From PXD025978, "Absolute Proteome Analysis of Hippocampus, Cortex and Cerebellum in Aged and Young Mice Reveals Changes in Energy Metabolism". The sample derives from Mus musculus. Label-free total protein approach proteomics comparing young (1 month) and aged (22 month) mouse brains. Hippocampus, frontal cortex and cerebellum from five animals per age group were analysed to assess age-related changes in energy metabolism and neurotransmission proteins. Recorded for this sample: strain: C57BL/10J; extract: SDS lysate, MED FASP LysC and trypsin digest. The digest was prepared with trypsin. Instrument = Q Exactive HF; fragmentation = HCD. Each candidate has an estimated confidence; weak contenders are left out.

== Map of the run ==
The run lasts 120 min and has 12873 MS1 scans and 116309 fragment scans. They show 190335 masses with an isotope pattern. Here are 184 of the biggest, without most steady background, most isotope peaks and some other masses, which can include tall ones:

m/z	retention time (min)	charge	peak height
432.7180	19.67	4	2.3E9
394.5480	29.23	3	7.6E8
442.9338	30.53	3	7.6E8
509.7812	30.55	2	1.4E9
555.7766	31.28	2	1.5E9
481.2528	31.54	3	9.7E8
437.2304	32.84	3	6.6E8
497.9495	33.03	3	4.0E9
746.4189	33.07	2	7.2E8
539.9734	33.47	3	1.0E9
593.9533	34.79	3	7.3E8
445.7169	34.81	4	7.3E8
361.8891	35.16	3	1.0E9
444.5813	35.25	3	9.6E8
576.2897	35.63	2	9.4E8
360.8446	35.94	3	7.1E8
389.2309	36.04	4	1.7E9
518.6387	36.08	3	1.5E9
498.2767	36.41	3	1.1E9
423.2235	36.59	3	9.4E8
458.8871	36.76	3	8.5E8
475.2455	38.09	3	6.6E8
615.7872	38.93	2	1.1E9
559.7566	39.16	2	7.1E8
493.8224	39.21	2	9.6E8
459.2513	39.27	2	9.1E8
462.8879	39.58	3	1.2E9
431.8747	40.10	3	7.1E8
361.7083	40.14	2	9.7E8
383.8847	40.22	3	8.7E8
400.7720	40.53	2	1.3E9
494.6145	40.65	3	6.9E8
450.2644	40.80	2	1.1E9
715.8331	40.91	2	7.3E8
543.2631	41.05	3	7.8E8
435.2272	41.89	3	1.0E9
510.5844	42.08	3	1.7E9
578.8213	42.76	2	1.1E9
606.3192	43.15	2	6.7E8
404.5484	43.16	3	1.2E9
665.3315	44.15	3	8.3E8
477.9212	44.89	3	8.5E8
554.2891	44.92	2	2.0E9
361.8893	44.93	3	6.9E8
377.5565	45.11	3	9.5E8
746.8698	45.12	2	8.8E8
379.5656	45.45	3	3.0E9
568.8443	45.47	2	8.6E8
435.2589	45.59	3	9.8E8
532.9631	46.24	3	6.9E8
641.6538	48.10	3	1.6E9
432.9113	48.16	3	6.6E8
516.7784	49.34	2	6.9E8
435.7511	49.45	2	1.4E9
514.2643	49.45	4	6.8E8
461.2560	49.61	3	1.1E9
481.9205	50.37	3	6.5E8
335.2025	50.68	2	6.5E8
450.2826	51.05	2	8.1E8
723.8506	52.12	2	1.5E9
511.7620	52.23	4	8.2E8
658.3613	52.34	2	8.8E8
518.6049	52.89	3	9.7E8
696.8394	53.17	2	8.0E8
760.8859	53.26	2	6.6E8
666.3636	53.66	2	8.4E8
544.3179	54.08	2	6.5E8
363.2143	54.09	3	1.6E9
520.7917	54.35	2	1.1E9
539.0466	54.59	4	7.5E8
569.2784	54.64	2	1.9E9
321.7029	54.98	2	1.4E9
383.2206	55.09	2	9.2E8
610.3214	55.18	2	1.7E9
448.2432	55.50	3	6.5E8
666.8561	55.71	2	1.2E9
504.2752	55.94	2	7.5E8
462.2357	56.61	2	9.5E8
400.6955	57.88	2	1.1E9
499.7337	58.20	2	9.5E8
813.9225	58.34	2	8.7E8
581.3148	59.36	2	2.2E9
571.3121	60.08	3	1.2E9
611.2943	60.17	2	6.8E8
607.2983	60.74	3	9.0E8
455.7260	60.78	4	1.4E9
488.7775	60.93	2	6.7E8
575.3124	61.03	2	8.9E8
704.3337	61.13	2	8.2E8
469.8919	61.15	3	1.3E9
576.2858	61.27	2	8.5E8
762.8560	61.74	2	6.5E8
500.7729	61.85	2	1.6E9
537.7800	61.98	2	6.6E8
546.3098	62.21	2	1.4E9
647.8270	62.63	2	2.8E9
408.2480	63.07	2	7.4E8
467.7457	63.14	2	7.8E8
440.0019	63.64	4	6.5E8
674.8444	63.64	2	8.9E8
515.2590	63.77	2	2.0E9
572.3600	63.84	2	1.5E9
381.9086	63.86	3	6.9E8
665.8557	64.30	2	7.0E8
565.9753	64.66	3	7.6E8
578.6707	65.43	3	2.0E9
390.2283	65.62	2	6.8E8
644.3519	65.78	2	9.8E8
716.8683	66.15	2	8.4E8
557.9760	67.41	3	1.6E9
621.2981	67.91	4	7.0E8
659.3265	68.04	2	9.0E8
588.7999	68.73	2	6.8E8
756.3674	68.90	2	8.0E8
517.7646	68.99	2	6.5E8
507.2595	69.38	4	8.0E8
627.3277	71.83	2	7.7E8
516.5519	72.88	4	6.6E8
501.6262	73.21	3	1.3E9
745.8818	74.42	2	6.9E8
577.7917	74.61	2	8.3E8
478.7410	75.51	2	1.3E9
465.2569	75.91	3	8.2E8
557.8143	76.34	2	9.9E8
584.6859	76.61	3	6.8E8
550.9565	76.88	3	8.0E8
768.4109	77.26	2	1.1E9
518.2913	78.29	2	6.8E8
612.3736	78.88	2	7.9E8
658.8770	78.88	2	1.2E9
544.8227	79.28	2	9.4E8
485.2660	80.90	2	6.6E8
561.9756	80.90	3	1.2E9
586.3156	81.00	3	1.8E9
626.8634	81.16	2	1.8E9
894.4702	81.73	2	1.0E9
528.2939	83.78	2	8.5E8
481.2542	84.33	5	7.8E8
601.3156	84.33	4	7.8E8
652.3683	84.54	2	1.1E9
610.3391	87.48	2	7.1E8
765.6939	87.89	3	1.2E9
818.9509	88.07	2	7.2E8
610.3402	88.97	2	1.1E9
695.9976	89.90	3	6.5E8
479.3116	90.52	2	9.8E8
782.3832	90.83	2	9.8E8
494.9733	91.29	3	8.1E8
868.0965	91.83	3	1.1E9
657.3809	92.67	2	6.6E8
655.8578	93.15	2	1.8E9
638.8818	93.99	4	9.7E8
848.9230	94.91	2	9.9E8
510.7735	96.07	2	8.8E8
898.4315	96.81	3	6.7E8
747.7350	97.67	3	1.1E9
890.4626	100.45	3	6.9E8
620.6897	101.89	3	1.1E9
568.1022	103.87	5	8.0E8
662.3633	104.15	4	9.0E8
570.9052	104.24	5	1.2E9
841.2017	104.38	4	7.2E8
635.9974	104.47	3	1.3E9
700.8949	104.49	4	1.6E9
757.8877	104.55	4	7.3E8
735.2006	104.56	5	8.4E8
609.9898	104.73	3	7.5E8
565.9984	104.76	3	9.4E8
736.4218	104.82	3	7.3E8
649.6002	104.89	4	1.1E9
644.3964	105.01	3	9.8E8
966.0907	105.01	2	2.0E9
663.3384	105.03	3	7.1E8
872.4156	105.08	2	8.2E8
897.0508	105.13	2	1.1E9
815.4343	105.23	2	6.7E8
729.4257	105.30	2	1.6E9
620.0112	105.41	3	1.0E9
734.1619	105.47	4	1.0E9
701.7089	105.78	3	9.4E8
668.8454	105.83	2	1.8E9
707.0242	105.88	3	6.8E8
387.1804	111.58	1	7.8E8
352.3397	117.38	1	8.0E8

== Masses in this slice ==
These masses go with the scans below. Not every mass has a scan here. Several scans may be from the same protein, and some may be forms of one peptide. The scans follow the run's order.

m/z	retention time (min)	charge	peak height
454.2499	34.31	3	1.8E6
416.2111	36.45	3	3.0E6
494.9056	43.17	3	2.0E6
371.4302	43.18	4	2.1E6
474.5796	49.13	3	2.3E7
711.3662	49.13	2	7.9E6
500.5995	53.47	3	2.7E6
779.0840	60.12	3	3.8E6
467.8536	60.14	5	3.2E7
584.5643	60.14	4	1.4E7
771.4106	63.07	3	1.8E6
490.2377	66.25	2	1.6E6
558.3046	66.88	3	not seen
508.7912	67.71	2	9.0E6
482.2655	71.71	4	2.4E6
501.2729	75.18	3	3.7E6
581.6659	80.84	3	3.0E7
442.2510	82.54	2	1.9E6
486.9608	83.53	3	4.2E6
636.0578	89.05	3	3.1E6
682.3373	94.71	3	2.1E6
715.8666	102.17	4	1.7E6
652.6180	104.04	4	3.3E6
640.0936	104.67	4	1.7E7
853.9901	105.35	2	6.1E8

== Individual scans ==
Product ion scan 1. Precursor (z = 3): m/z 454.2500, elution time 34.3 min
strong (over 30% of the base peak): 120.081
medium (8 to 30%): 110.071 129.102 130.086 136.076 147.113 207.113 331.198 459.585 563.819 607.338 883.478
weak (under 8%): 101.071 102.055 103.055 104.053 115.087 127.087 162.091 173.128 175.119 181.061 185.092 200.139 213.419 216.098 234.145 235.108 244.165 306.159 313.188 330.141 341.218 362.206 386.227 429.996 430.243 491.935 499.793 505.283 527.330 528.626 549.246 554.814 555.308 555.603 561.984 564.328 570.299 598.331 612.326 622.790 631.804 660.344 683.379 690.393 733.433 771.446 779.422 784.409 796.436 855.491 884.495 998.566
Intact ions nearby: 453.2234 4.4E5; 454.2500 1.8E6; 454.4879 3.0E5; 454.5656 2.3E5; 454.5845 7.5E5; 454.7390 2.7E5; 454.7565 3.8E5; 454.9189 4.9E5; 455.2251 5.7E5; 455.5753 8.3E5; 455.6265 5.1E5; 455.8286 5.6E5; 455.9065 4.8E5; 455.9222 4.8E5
First choice: FSQNIGRQVPSK
How sure: high
Protein: MRG/MORF4L-binding protein (Mrgbp, Q9DAT2)
Marked peaks:
  120.081 Imm-F
  607.338 y(11)^2
  129.102 y(1)-18
  331.198 y(3)
  147.113 y(1)
  130.086 y(1)-17
  207.113 a(2)
  563.819 y(10)^2
  555.308 y(10)-17^2
  499.793 y(9)^2
  771.446 y(7)
  216.098 internal SQ
  234.145 y(2)
  598.331 y(11)-18^2
  998.566 y(9)
  101.071 Imm-Q
  235.108 b(2)
  554.814 y(10)-18^2
  386.227 y(7)^2
  185.092 internal PS
  313.188 y(3)-18
  330.141 internal SQN

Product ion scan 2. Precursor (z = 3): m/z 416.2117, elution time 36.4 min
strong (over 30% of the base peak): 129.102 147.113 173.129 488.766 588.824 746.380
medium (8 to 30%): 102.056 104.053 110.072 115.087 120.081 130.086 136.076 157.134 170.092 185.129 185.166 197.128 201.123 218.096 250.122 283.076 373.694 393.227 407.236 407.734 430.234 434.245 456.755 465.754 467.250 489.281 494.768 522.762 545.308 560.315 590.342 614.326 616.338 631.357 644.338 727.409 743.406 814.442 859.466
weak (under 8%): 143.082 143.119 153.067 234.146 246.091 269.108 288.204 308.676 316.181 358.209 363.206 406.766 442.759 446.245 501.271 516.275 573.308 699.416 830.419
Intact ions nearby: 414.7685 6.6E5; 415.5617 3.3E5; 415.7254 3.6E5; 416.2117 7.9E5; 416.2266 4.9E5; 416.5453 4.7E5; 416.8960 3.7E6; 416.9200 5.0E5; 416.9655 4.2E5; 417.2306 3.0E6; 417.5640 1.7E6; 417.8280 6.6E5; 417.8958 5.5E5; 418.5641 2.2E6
First choice: NMAALDAADRAK
How sure: high
Protein: CDP-diacylglycerol--inositol 3-phosphatidyltransferase (Cdipt, Q8VDP6)
Marked peaks:
  129.102 y(1)-18
  147.113 y(1)
  746.380 y(7)
  130.086 y(1)-17
  201.123 y(2)-17
  631.357 y(6)
  614.326 y(6)-17
  218.096 a(2)
  560.315 y(5)
  104.053 Imm-M
  465.754 y(9)^2
  430.234 y(8)^2
  373.694 y(7)^2
  489.281 y(4)
  859.466 y(8)
  501.271 y(10)^2
  316.181 y(6)^2
  246.091 b(2)

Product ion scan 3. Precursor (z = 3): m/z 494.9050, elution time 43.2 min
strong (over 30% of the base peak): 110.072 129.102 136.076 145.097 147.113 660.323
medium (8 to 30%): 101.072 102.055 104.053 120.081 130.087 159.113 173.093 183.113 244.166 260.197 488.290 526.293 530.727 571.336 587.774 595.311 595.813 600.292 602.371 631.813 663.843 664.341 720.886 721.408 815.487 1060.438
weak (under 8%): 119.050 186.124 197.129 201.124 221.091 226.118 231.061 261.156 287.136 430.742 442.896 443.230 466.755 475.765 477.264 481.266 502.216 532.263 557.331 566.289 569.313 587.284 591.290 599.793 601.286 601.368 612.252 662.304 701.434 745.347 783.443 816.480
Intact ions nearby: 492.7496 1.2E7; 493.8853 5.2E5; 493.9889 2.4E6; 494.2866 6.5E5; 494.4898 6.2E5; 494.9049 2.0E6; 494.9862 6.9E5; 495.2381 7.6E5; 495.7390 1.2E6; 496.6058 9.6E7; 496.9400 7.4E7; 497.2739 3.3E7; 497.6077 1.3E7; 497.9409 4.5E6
First choice: YGMFRQGMHDLK
How sure: fairly high
Protein: Phosphatidylinositol 3-kinase catalytic subunit type 3 (Pik3c3, Q6PF93)
Marked peaks:
  136.076 Imm-Y
  110.072 Imm-H
  129.102 y(1)-18
  147.113 y(1)
  660.323 y(11)^2
  130.087 y(1)-17
  260.197 y(2)
  104.053 Imm-M
  120.081 Imm-F
  101.072 Imm-Q
  631.813 y(10)^2
  612.252 b(10)^2
  221.091 b(2)
  566.289 y(9)^2

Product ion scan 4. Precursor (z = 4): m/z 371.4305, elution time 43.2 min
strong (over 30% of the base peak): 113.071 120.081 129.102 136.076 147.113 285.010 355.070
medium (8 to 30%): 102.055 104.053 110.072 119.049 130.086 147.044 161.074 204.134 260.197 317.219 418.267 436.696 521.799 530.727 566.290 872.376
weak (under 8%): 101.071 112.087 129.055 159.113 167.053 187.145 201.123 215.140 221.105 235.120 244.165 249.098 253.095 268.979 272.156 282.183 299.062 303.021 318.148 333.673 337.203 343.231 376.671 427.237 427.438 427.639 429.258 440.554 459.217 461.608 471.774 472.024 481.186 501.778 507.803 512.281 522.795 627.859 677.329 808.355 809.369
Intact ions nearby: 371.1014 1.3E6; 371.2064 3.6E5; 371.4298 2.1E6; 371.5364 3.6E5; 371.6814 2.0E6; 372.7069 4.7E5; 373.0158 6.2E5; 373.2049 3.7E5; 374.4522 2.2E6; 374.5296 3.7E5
The same neutral mass as scan 3, at another charge and at about the same time. The peaks in common include scan 3's y(1), y(2) and y(9)^2.
First choice: YGMFRQGMHDLK
How sure: fairly high
Protein: Phosphatidylinositol 3-kinase catalytic subunit type 3 (Pik3c3, Q6PF93)
Marked peaks:
  136.076 Imm-Y
  129.102 y(1)-18
  120.081 Imm-F
  147.113 y(1)
  130.086 y(1)-17
  110.072 Imm-H
  260.197 y(2)
  566.290 y(9)^2
  104.053 Imm-M
  512.281 y(4)
  440.554 y(11)^3
  101.071 Imm-Q
  481.186 b(4)-18
  112.087 Imm-R-17

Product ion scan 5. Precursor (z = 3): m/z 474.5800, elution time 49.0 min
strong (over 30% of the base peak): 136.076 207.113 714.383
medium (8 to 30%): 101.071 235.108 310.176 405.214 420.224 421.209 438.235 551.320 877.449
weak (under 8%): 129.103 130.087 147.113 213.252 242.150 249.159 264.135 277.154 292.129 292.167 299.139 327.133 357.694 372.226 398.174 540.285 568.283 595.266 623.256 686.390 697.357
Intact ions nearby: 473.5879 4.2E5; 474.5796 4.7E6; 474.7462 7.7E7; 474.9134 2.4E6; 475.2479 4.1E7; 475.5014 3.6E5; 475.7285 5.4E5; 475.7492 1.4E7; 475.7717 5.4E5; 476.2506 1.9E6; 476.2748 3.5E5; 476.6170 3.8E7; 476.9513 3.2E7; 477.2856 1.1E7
First choice: ERACYLSINPQK
How sure: fairly high
Protein: Alpha-centractin (Actr1a, P61164) (or a close relative)
Marked peaks:
  136.076 Imm-Y
  101.071 Imm-Q
  147.113 y(1)
  129.103 y(1)-18
  623.256 b(5)
  372.226 y(3)
  130.087 y(1)-17
  686.390 y(6)
  595.266 a(5)

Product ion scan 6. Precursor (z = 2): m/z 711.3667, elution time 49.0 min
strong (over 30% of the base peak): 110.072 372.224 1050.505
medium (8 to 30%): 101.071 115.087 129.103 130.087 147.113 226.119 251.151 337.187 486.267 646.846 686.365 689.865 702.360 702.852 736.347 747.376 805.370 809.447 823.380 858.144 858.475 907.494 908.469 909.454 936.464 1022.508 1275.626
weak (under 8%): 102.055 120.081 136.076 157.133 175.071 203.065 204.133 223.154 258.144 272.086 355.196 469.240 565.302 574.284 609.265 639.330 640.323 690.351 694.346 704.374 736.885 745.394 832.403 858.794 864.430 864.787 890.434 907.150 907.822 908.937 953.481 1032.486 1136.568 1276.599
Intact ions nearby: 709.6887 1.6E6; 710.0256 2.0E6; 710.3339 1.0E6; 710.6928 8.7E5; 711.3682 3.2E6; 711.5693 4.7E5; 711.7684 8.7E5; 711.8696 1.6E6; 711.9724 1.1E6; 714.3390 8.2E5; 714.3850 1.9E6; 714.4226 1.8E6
First choice: ERACYLSINPQK
How sure: high
Protein: Alpha-centractin (Actr1a, P61164) (or a close relative)
Marked peaks:
  1050.505 b(9)
  372.224 y(3)
  226.119 internal PQ
  936.464 b(8)
  147.113 y(1)
  702.852 prec-17^2
  129.103 y(1)-18
  823.380 b(7)
  908.469 a(8)
  702.360 prec-18^2
  130.087 y(1)-17
  101.071 Imm-Q
  486.267 y(4)
  1022.508 a(9)
  736.347 b(6)
  646.846 y(11)^2
  1275.626 b(11)
  805.370 b(7)-18
  469.240 y(4)-17
  355.196 y(3)-17
  1032.486 b(9)-18
  258.144 y(2)-17
  102.055 a(1)
  574.284 b(10)^2
  136.076 Imm-Y
  1136.568 y(10)

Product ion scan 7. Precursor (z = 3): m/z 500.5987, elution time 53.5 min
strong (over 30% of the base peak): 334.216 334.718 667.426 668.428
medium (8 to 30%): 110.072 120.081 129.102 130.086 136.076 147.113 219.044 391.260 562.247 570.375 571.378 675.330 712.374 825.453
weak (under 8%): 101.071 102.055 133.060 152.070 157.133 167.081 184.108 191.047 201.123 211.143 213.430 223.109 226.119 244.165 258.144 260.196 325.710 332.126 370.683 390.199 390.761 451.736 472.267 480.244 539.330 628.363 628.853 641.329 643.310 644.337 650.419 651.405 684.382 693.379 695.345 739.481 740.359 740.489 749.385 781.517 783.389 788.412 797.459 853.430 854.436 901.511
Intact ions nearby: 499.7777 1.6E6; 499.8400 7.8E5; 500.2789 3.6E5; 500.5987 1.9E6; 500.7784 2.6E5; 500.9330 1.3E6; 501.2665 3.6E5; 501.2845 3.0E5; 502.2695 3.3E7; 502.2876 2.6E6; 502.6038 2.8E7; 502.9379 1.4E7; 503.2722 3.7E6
First choice: NERLQALLGDNEK
How sure: high
Protein: Phosphatidylinositol 3-kinase catalytic subunit type 3 (Pik3c3, Q6PF93)
Marked peaks:
  147.113 y(1)
  562.247 y(5)
  129.102 y(1)-18
  675.330 y(6)
  712.374 b(6)
  130.086 y(1)-17
  825.453 b(7)
  684.382 a(6)
  101.071 Imm-Q
  788.412 y(7)
  390.199 y(3)
  102.055 Imm-E
  628.853 y(11)^2
  695.345 b(6)-17
  797.459 a(7)
  693.379 y(12)^2
  258.144 y(2)-18

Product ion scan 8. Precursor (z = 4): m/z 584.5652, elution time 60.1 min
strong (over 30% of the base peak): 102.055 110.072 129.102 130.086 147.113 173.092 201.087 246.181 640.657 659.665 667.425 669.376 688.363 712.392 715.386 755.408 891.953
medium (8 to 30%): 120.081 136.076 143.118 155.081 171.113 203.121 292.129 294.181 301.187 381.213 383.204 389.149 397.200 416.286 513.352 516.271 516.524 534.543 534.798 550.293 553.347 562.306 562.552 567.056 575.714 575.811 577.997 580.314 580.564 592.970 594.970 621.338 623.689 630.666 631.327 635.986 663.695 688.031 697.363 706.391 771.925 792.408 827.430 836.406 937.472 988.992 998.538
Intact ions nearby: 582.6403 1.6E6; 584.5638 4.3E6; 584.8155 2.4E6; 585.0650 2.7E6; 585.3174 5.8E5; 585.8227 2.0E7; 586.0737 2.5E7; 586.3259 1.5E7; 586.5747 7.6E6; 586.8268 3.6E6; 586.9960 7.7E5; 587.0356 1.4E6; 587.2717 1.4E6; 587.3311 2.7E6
First choice: AEEHRGLLSIRYPMEHGIVK
How sure: high
Protein: Alpha-centractin (Actr1a, P61164)
Marked peaks:
  659.665 b(17)^3
  712.392 y(18)^3
  147.113 y(1)
  110.072 Imm-H
  173.092 a(2)
  129.102 y(1)-18
  891.953 b(15)^2
  130.086 y(1)-17
  755.408 y(19)^3
  669.376 y(17)^3
  201.087 b(2)
  640.657 b(16)^3
  246.181 y(2)
  102.055 Imm-E
  715.386 y(12)^2
  136.076 Imm-Y
  771.925 y(13)^2
  697.363 b(18)^3
  143.118 internal GL-28
  580.564 prec-17^4 isotope
  397.200 b(7)^2
  171.113 internal GL
  534.798 y(18)^4 isotope
  580.314 prec-17^4
  534.543 y(18)^4
  594.970 b(15)^3
  553.347 y(5)
  827.430 b(14)^2
  623.689 y(16)^3
  988.992 b(17)^2
  416.286 y(4)

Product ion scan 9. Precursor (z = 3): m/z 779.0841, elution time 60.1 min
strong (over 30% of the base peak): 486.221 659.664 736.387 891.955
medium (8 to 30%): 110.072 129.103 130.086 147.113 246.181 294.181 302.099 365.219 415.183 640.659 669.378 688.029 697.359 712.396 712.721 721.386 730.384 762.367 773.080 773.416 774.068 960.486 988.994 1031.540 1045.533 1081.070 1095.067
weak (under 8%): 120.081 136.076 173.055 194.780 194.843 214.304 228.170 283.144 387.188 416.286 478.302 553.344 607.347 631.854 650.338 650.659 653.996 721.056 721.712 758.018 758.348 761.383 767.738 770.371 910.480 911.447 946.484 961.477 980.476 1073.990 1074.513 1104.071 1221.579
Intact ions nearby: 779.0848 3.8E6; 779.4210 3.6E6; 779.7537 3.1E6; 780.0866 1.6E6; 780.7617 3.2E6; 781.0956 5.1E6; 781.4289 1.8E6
The same neutral mass as scan 8, in a different charge state and at about the same time. Shared peaks include scan 8's b(15)^2, b(17)^2, y(1), y(2), y(4), y(5) and y(17)^3.
First choice: AEEHRGLLSIRYPMEHGIVK
How sure: fairly high
Protein: Alpha-centractin (Actr1a, P61164)
Marked peaks:
  891.955 b(15)^2
  773.416 prec-17^3
  1045.533 b(18)^2
  147.113 y(1)
  246.181 y(2)
  110.072 Imm-H
  129.103 y(1)-18
  988.994 b(17)^2
  773.080 prec-18^3
  1095.067 b(19)^2
  960.486 b(16)^2
  669.378 y(17)^3
  130.086 y(1)-17
  631.854 b(11)^2
  910.480 y(8)
  416.286 y(4)
  136.076 Imm-Y
  553.344 y(5)
  228.170 y(2)-18
  980.476 b(17)-17^2

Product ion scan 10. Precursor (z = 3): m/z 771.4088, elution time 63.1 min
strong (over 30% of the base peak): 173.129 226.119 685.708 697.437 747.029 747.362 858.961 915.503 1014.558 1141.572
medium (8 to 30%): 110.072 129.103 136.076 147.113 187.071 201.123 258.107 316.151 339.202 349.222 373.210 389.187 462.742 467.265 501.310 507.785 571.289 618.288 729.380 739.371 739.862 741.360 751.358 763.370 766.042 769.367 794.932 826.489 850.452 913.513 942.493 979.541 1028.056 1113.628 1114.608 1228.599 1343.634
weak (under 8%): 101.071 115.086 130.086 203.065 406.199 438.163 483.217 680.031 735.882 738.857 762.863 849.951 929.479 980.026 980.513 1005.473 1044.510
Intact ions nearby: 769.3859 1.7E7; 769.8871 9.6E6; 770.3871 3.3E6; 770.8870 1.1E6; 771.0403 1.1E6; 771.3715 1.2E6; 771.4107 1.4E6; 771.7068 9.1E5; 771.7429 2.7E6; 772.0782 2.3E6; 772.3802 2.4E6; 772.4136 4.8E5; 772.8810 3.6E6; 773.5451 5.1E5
First choice: ADAPQIQSSTSLVTSEPVTRPK
How sure: high
Protein: Friend virus susceptibility protein 1 (Fv1, P70213)
Marked peaks:
  697.437 y(6)
  1014.558 y(9)
  915.503 y(17)^2
  685.708 y(19)^3
  858.961 y(16)^2
  1028.056 y(19)^2
  913.513 y(8)
  794.932 y(15)^2
  147.113 y(1)
  187.071 b(2)
  349.222 y(6)^2
  1113.628 y(10)
  129.103 y(1)-18
  850.452 y(16)-17^2
  979.541 y(18)^2
  507.785 y(9)^2
  467.265 internal PQIQ
  258.107 b(3)
  339.202 internal PQI
  501.310 y(4)
  101.071 Imm-Q
  483.217 b(5)
  130.086 y(1)-17
  849.951 y(16)-18^2

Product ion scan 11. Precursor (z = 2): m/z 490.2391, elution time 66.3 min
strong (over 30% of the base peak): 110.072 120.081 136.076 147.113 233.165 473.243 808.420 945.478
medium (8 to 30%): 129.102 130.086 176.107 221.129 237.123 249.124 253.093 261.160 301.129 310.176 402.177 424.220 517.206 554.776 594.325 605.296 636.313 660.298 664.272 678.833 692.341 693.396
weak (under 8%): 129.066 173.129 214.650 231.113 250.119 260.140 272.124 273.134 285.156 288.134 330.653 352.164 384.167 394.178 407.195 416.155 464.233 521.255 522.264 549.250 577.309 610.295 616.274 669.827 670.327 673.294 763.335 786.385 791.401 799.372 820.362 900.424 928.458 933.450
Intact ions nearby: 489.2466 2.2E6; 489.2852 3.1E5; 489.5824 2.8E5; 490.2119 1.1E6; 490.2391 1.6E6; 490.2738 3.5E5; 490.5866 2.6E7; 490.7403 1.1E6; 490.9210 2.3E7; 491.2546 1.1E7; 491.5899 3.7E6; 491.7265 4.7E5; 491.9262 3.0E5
First choice: KSGASCPVCK
How sure: low
Protein: Protein Mdm4 (Mdm4, Q99L86), if the peptide is right
Marked peaks:
  147.113 y(1)
  129.102 y(1)-18
  130.086 y(1)-17
  517.206 b(6)-17
  250.119 y(2)
  549.250 y(5)

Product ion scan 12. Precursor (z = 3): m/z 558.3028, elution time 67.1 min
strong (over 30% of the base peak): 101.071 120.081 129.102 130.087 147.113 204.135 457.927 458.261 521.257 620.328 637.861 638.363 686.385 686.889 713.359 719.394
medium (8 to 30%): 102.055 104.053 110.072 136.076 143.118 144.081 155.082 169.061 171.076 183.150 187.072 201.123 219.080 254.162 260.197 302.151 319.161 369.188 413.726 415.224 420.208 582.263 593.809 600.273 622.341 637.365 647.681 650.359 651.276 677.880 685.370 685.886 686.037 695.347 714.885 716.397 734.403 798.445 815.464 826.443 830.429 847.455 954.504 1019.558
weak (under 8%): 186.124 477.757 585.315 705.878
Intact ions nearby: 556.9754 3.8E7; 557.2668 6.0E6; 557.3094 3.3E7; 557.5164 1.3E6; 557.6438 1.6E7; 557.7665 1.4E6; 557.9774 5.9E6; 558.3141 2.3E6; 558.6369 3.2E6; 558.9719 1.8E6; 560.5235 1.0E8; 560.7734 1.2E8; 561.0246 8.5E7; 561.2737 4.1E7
First choice: no reliable match

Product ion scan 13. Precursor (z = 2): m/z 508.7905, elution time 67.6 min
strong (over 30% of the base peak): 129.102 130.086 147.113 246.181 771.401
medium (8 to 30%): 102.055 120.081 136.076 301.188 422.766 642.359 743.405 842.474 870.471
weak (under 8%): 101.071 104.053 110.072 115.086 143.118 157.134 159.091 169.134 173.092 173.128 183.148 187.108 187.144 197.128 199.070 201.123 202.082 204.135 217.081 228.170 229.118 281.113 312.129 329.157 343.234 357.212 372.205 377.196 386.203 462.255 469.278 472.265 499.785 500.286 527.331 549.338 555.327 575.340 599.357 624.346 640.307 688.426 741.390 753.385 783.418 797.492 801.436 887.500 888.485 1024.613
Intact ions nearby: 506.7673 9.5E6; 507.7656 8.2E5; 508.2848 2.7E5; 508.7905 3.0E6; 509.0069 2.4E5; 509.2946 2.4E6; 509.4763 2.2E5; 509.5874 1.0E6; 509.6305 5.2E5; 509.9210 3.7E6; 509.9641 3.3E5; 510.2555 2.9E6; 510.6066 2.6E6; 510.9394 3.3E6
First choice: GDRLLSEVK
How sure: high
Protein: Alpha-centractin (Actr1a, P61164) (or a close relative)
Marked peaks:
  771.401 b(7)
  147.113 y(1)
  129.102 y(1)-18
  246.181 y(2)
  130.086 y(1)-17
  870.471 b(8)
  743.405 a(7)
  842.474 a(8)
  642.359 b(6)
  422.766 y(7)^2
  102.055 Imm-E
  555.327 b(5)
  753.385 b(7)-18
  462.255 y(4)
  201.123 internal LS
  228.170 y(2)-18
  624.346 b(6)-18
  329.157 b(3)
  499.785 prec-18^2
  575.340 y(5)
  173.128 internal LS-28
  377.196 b(7)-18^2
  217.081 internal SE
  688.426 y(6)
  357.212 y(3)-18
  312.129 b(3)-17
  229.118 internal EV
  527.331 a(5)
  386.203 b(7)^2
  199.070 internal SE-18

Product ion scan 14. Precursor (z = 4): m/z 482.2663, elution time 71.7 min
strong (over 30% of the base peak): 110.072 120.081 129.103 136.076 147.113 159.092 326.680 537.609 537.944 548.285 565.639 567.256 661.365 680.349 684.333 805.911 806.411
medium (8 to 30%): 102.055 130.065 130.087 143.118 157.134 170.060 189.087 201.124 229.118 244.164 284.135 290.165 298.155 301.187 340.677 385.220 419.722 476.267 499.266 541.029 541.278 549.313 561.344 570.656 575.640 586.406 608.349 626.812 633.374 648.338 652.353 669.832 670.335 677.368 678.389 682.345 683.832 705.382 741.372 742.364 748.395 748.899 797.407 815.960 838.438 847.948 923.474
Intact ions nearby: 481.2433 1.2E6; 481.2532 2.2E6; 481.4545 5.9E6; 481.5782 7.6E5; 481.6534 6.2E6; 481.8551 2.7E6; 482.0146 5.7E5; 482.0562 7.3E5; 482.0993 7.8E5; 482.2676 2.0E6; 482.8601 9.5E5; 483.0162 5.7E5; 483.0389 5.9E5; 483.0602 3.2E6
First choice: HVRVM(ox)AGALEGDIFIGPK
How sure: fairly high
Protein: Alpha-centractin (Actr1a, P61164)
Marked peaks:
  129.103 y(1)-18
  110.072 Imm-H
  120.081 Imm-F
  147.113 y(1)
  419.722 b(8)^2
  626.812 b(12)^2
  102.055 Imm-E
  301.187 y(3)
  130.087 y(1)-17
  561.344 y(5)
  244.164 y(2)
  838.438 b(8)
  476.267 b(9)^2

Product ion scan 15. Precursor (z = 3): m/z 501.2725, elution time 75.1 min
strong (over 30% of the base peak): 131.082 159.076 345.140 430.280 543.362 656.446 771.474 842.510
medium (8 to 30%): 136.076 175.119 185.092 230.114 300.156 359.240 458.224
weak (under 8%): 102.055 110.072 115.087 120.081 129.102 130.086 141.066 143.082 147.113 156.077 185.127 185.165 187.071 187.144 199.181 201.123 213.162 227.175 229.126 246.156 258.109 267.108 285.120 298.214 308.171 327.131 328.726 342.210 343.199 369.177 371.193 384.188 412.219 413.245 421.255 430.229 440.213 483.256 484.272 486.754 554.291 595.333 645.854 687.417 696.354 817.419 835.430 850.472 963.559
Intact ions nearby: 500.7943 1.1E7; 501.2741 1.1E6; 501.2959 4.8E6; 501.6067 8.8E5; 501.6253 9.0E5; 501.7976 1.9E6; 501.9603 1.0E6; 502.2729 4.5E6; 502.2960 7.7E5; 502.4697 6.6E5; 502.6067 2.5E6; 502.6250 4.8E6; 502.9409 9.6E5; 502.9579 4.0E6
First choice: HGLLPSETIAVVEH
How sure: fairly high
Protein: Pyridoxal phosphate homeostasis protein (Plpbp, Q9Z2Y8)
Marked peaks:
  156.077 y(1)
  421.255 b(4)
  110.072 Imm-H
  554.291 y(5)
  817.419 b(8)-18
  102.055 Imm-E
  285.120 y(2)
  384.188 y(3)
  308.171 b(3)
  483.256 y(4)
  835.430 b(8)
  267.108 y(2)-18

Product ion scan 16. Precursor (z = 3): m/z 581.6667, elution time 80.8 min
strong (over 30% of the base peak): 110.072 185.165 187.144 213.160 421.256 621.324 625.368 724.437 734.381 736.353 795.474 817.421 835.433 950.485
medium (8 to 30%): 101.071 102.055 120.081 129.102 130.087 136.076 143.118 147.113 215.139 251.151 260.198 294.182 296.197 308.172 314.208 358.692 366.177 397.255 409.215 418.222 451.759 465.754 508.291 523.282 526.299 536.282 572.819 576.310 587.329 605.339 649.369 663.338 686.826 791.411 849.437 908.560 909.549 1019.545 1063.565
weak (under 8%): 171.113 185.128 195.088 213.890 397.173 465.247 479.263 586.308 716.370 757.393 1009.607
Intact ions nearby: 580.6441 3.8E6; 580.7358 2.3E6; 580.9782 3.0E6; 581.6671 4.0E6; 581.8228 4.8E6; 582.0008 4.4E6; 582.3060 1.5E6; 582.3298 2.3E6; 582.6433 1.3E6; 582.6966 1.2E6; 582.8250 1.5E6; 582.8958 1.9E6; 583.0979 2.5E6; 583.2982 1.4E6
Relative to scan 15, this peptide measures about 241.18 Da heavier. Shared peaks include that scan's b(3), b(4) and b(8). Moved by the same mass: scan 15's y(1) to 397.255 (y(3) here), y(2) to 526.299 (y(4) here), y(3) to 625.368 (y(5) here), y(4) to 724.437 (y(6) here), y(5) to 795.474 (y(7) here).
First choice: HGLLPSETIAVVEHIK
How sure: high
Protein: Pyridoxal phosphate homeostasis protein (Plpbp, Q9Z2Y8)
Marked peaks:
  795.474 y(7)
  421.256 b(4)
  835.433 b(8)
  724.437 y(6)
  110.072 Imm-H
  625.368 y(5)
  817.421 b(8)-18
  187.144 internal TI-28
  734.381 b(7)
  147.113 y(1)
  409.215 b(8)-18^2
  129.102 y(1)-18
  102.055 Imm-E
  526.299 y(4)
  397.255 y(3)
  130.087 y(1)-17
  215.139 internal TI
  908.560 y(8)
  143.118 internal GL-28
  605.339 b(6)
  308.172 b(3)
  465.754 b(9)-18^2
  587.329 b(6)-18
  418.222 b(8)^2
  358.692 b(7)-18^2
  1019.545 b(10)
  251.151 internal HI
  366.177 internal VEH
  508.291 y(4)-18
  260.198 y(2)
  171.113 internal GL
  195.088 b(2)
  185.128 internal IA
  716.370 b(7)-18
  1009.607 y(9)
  465.247 internal VVEH
  479.263 internal VEHI
Further peaks fit a co-eluting peptide: VLTIDPTEFK (2+, m/z 581.82): b(2) 213.160, y(2) 294.182, b(3) 314.208, y(5) 621.324, y(6) 736.353, y(7) 849.437, y(8) 950.485, y(9) 1063.565

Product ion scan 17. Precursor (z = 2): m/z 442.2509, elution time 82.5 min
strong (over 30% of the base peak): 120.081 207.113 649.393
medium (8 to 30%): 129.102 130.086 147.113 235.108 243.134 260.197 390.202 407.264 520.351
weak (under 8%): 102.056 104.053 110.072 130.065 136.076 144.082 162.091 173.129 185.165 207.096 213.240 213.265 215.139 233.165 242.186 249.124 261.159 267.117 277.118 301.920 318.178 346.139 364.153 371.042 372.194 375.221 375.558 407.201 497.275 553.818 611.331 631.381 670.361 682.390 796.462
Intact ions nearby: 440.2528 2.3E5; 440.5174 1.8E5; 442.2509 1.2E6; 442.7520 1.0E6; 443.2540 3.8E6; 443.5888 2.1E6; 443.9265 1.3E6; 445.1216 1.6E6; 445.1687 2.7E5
First choice: SFEIFIK
How sure: high
Protein: Receptor-type tyrosine-protein phosphatase eta (Ptprj, Q64455)
Marked peaks:
  207.113 a(2)
  120.081 Imm-F
  649.393 y(5)
  147.113 y(1)
  390.202 internal FEI
  260.197 y(2)
  520.351 y(4)
  235.108 b(2)
  407.264 y(3)
  129.102 y(1)-18
  243.134 internal EI
  130.086 y(1)-17
  631.381 y(5)-18
  261.159 internal IF
  372.194 internal FEI-18
  277.118 internal FE
  796.462 y(6)
  233.165 internal IF-28
  215.139 internal EI-28
  364.153 b(3)
  249.124 internal FE-28
  242.186 y(2)-18
  102.056 Imm-E
  346.139 b(3)-18

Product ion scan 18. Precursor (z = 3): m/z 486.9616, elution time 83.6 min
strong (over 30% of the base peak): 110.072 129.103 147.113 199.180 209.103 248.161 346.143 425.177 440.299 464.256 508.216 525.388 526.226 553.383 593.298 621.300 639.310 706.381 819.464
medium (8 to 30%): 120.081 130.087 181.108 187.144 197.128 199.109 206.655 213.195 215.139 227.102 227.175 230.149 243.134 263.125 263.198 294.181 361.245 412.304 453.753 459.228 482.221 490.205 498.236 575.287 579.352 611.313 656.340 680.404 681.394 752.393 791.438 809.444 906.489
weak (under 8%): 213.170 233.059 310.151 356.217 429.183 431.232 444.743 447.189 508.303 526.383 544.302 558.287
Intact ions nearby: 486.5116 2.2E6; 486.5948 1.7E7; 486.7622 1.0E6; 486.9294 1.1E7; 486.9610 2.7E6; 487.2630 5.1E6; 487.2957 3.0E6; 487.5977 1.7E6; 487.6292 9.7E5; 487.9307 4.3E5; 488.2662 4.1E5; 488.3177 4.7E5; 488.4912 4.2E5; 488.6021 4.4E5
First choice: IRGIIPETATLFK
How sure: high
Protein: Phosphatidylinositol 3-kinase catalytic subunit type 3 (Pik3c3, Q6PF93)
Marked peaks:
  553.383 b(5)
  440.299 b(4)
  147.113 y(1)
  129.103 y(1)-18
  525.388 a(5)
  680.404 y(6)
  130.087 y(1)-17
  453.753 y(8)^2
  412.304 a(4)
  809.444 y(7)
  120.081 Imm-F
  906.489 y(8)
  294.181 y(2)
  579.352 y(5)
  791.438 y(7)-18
  444.743 y(8)-18^2
Further peaks fit a co-eluting peptide: HATDTILIECLTK (3+, m/z 486.59): b(2) 209.103, y(2) 248.161, b(3) 310.151, y(3) 361.245, b(4) 425.177, y(4) 464.256, b(5) 526.226, y(5) 593.298, b(6) 639.310, y(6) 706.381, b(7) 752.393, y(7) 819.464

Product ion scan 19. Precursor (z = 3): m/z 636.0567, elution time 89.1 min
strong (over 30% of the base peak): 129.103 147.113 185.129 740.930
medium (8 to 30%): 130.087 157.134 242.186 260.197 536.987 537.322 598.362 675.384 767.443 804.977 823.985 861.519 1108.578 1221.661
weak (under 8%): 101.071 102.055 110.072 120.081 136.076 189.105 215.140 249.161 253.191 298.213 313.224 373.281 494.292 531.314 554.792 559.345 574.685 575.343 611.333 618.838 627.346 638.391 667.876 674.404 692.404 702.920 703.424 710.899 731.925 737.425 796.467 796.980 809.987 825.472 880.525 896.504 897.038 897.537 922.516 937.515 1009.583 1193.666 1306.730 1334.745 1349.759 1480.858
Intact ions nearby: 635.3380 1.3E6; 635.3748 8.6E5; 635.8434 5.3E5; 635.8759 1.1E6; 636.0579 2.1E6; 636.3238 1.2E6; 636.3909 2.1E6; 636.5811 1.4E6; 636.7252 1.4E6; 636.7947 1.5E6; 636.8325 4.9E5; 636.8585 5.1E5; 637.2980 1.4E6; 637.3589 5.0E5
First choice: no confident match

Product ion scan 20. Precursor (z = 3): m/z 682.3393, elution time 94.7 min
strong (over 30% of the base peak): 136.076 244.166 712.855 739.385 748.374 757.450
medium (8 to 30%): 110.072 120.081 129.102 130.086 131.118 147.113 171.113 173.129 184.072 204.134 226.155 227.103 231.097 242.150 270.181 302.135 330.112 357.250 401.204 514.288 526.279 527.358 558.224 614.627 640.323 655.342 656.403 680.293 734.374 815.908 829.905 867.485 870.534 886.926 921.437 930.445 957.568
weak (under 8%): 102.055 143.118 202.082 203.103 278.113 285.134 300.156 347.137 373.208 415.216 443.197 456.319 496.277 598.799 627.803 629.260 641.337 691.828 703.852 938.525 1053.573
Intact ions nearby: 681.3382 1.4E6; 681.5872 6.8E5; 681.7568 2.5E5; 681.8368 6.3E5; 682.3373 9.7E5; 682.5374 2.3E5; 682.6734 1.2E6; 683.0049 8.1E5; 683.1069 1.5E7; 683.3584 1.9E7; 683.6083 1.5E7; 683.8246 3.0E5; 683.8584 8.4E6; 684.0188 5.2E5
First choice: GLVVLGFPCNQFGHQEN(deam)GK
How sure: low
Protein: Glutathione peroxidase 1 (Gpx1, P11352), if the peptide is right
Marked peaks:
  129.102 y(1)-18
  147.113 y(1)
  680.293 y(12)^2
  270.181 b(3)
  120.081 Imm-F
  302.135 y(3)-17
  921.437 b(17)^2
  171.113 b(2)
  110.072 Imm-H
  130.086 y(1)-17
  204.134 y(2)
  143.118 a(2)
  102.055 Imm-E

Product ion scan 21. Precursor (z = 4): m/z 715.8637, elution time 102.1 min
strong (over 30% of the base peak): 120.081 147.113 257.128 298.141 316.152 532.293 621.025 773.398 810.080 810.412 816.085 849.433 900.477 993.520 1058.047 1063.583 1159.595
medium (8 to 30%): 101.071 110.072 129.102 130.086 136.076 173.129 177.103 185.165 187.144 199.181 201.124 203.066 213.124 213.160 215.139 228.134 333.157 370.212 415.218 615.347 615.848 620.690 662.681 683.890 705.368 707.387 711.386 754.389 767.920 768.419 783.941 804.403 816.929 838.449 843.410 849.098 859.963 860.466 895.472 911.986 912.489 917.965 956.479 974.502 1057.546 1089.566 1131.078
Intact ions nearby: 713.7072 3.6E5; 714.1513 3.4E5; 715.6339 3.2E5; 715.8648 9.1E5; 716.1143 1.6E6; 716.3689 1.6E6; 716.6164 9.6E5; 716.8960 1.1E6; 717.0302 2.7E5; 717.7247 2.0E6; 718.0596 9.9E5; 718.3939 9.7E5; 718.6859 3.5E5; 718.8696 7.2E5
First choice: DSIVQGFQWGTREGPLCDELIRNVK
How sure: fairly high
Protein: 116 kDa U5 small nuclear ribonucleoprotein component (Eftud2, O08810)
Marked peaks:
  773.398 y(20)^3
  120.081 Imm-F
  298.141 b(3)-18
  993.520 y(17)^2
  900.477 y(16)^2
  1159.595 y(20)^2
  316.152 b(3)
  147.113 y(1)
  816.085 y(21)^3
  849.433 y(22)^3 isotope
  1058.047 y(18)^2 isotope
  129.102 y(1)-18
  101.071 Imm-Q
  333.157 internal QGF
  1057.546 y(18)^2
  130.086 y(1)-17
  849.098 y(22)^3
  754.389 y(19)^3
  203.066 b(2)
  1131.078 y(19)^2
  705.368 y(18)^3
  1089.566 y(9)
  662.681 y(17)^3
  415.218 b(4)

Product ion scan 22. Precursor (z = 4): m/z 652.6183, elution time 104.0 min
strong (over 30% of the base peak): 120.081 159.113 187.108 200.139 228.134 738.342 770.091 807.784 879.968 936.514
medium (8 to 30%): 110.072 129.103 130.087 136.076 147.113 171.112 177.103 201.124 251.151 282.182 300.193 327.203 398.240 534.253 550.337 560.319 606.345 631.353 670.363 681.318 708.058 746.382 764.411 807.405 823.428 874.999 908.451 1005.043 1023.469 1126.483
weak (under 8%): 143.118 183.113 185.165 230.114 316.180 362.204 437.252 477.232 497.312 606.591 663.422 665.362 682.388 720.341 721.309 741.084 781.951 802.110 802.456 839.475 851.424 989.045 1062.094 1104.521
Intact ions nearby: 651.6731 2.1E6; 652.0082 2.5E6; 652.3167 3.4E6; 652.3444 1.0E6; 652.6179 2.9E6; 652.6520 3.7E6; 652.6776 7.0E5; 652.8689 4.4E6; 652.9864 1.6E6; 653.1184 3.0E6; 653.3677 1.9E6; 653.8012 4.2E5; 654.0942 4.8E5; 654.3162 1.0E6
Compared with scan 2, the neutral mass is about 1360.83 Da heavier. Recurring here: scan 2's y(1), y(5), y(6), y(6)^2 and y(7).
First choice: SVISVIHLITAARNMAALDAADRAK
How sure: high
Protein: CDP-diacylglycerol--inositol 3-phosphatidyltransferase (Cdipt, Q8VDP6)
Marked peaks:
  159.113 a(2)
  200.139 y(2)-18
  187.108 b(2)
  807.784 y(23)^3
  770.091 y(22)^3
  879.968 y(17)^2
  936.514 y(18)^2
  670.363 y(19)^3
  746.382 y(7)
  1005.043 y(19)^2
  631.353 y(6)
  823.428 y(16)^2
  110.072 Imm-H
  874.999 b(17)^2
  147.113 y(1)
  560.319 y(5)
  129.103 y(1)-18
  251.151 internal IH
  708.058 y(20)^3
  300.193 b(3)
  201.124 y(2)-17
  282.182 b(3)-18
  130.087 y(1)-17
  839.475 b(16)^2
  316.180 y(6)^2
  741.084 y(21)^3
  989.045 b(19)^2
  437.252 internal SVIH
Further peaks fit a co-eluting peptide: NIVAVGAGFCDGLGFGDNTK (3+, m/z 652.32): b(2) 228.134, b(3) 327.203, y(3) 362.204, b(4) 398.240, y(4) 477.232, b(5) 497.312, y(5) 534.253, y(6) 681.318, b(8) 682.388, y(7) 738.342, y(8) 851.424, y(9) 908.451, b(12) 1104.521, y(11) 1126.483

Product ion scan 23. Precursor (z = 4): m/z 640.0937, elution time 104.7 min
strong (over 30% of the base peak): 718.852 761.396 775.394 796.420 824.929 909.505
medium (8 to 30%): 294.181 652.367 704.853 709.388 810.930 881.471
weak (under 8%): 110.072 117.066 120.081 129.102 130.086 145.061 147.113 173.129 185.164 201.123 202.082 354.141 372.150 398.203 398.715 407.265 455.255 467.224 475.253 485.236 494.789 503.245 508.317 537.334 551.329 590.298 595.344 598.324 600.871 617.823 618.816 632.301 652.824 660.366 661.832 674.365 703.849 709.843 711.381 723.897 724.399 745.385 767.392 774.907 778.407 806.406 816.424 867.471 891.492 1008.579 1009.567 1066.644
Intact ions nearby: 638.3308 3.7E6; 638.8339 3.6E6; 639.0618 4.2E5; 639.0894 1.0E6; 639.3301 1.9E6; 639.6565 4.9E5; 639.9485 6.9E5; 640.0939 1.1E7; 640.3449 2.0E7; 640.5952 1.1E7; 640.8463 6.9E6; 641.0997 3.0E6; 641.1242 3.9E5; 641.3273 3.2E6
First choice: SDMDLRRTLFSNIVLSGGSTLFK
How sure: high
Protein: Alpha-centractin (Actr1a, P61164) (or a close relative)
Marked peaks:
  718.852 b(12)^2
  775.394 b(13)^2
  824.929 b(14)^2
  796.420 y(8)
  909.505 y(9)
  709.388 y(7)
  881.471 b(15)^2
  652.367 y(6)
  294.181 y(2)
  147.113 y(1)
  407.265 y(3)
  661.832 b(11)^2
  891.492 y(9)-18
  129.102 y(1)-18
  201.123 internal LS
  120.081 Imm-F
  173.129 internal LS-28
  652.824 b(11)-18^2
  508.317 y(4)
  145.061 internal SG
  709.843 b(12)-18^2
  778.407 y(8)-18
  130.086 y(1)-17
  1008.579 y(10)
  595.344 y(5)
  398.715 y(8)^2
  117.066 internal SG-28
  455.255 y(9)^2
  202.082 internal SN

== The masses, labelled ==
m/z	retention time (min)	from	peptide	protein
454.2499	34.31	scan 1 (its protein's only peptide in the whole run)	FSQNIGRQVPSK	Mrgbp (rests on one peptide)
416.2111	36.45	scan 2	NMAALDAADRAK	Cdipt
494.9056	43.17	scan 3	YGMFRQGMHDLK	Pik3c3
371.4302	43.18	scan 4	YGMFRQGMHDLK	Pik3c3
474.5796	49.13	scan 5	ERACYLSINPQK	Actr1a (or a close relative)
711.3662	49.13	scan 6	ERACYLSINPQK	Actr1a (or a close relative)
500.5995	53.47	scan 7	NERLQALLGDNEK	Pik3c3
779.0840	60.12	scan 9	AEEHRGLLSIRYPMEHGIVK	Actr1a
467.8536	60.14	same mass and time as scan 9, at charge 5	AEEHRGLLSIRYPMEHGIVK	Actr1a
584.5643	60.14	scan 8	AEEHRGLLSIRYPMEHGIVK	Actr1a
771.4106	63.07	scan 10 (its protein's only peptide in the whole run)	ADAPQIQSSTSLVTSEPVTRPK	Fv1 (rests on one peptide)
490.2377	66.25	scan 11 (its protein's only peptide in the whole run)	KSGASCPVCK (only a guess)	Mdm4, if the peptide is right (rests on one peptide)
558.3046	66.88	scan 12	unassigned	-
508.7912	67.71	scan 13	GDRLLSEVK	Actr1a (or a close relative)
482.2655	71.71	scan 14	HVRVM(ox)AGALEGDIFIGPK	Actr1a
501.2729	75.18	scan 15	HGLLPSETIAVVEH	Plpbp
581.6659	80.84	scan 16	HGLLPSETIAVVEHIK	Plpbp
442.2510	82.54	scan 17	SFEIFIK	Ptprj
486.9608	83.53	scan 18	IRGIIPETATLFK	Pik3c3
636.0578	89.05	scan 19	unassigned	-
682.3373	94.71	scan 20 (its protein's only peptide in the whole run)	GLVVLGFPCNQFGHQEN(deam)GK (only a guess)	Gpx1, if the peptide is right (rests on one peptide)
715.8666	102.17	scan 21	DSIVQGFQWGTREGPLCDELIRNVK	Eftud2
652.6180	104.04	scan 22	SVISVIHLITAARNMAALDAADRAK	Cdipt
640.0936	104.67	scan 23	SDMDLRRTLFSNIVLSGGSTLFK	Actr1a (or a close relative)
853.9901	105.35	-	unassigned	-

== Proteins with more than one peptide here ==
- Scans 2 and 22: 2 peptides of CDP-diacylglycerol--inositol 3-phosphatidyltransferase (Cdipt, Q8VDP6). These scans cover residues 187-211 of its 213 residues.
- Scans 3, 4, 7 and 18: 3 peptides of Phosphatidylinositol 3-kinase catalytic subunit type 3 (Pik3c3, Q6PF93). These scans cover residues 133-144, 570-582 and 601-613 of its 887 residues.
- Scans 5, 6, 8, 9, 13, 14 and 23: 5 peptides of Alpha-centractin (Actr1a, P61164). These scans cover residues 44-81, 219-230, 286-308 and 311-319 of its 376 residues. 3 of the peptides could also come from a close relative.
- Scans 15 and 16: 2 peptides of Pyridoxal phosphate homeostasis protein (Plpbp, Q9Z2Y8). These scans cover residues 154-169 of its 274 residues.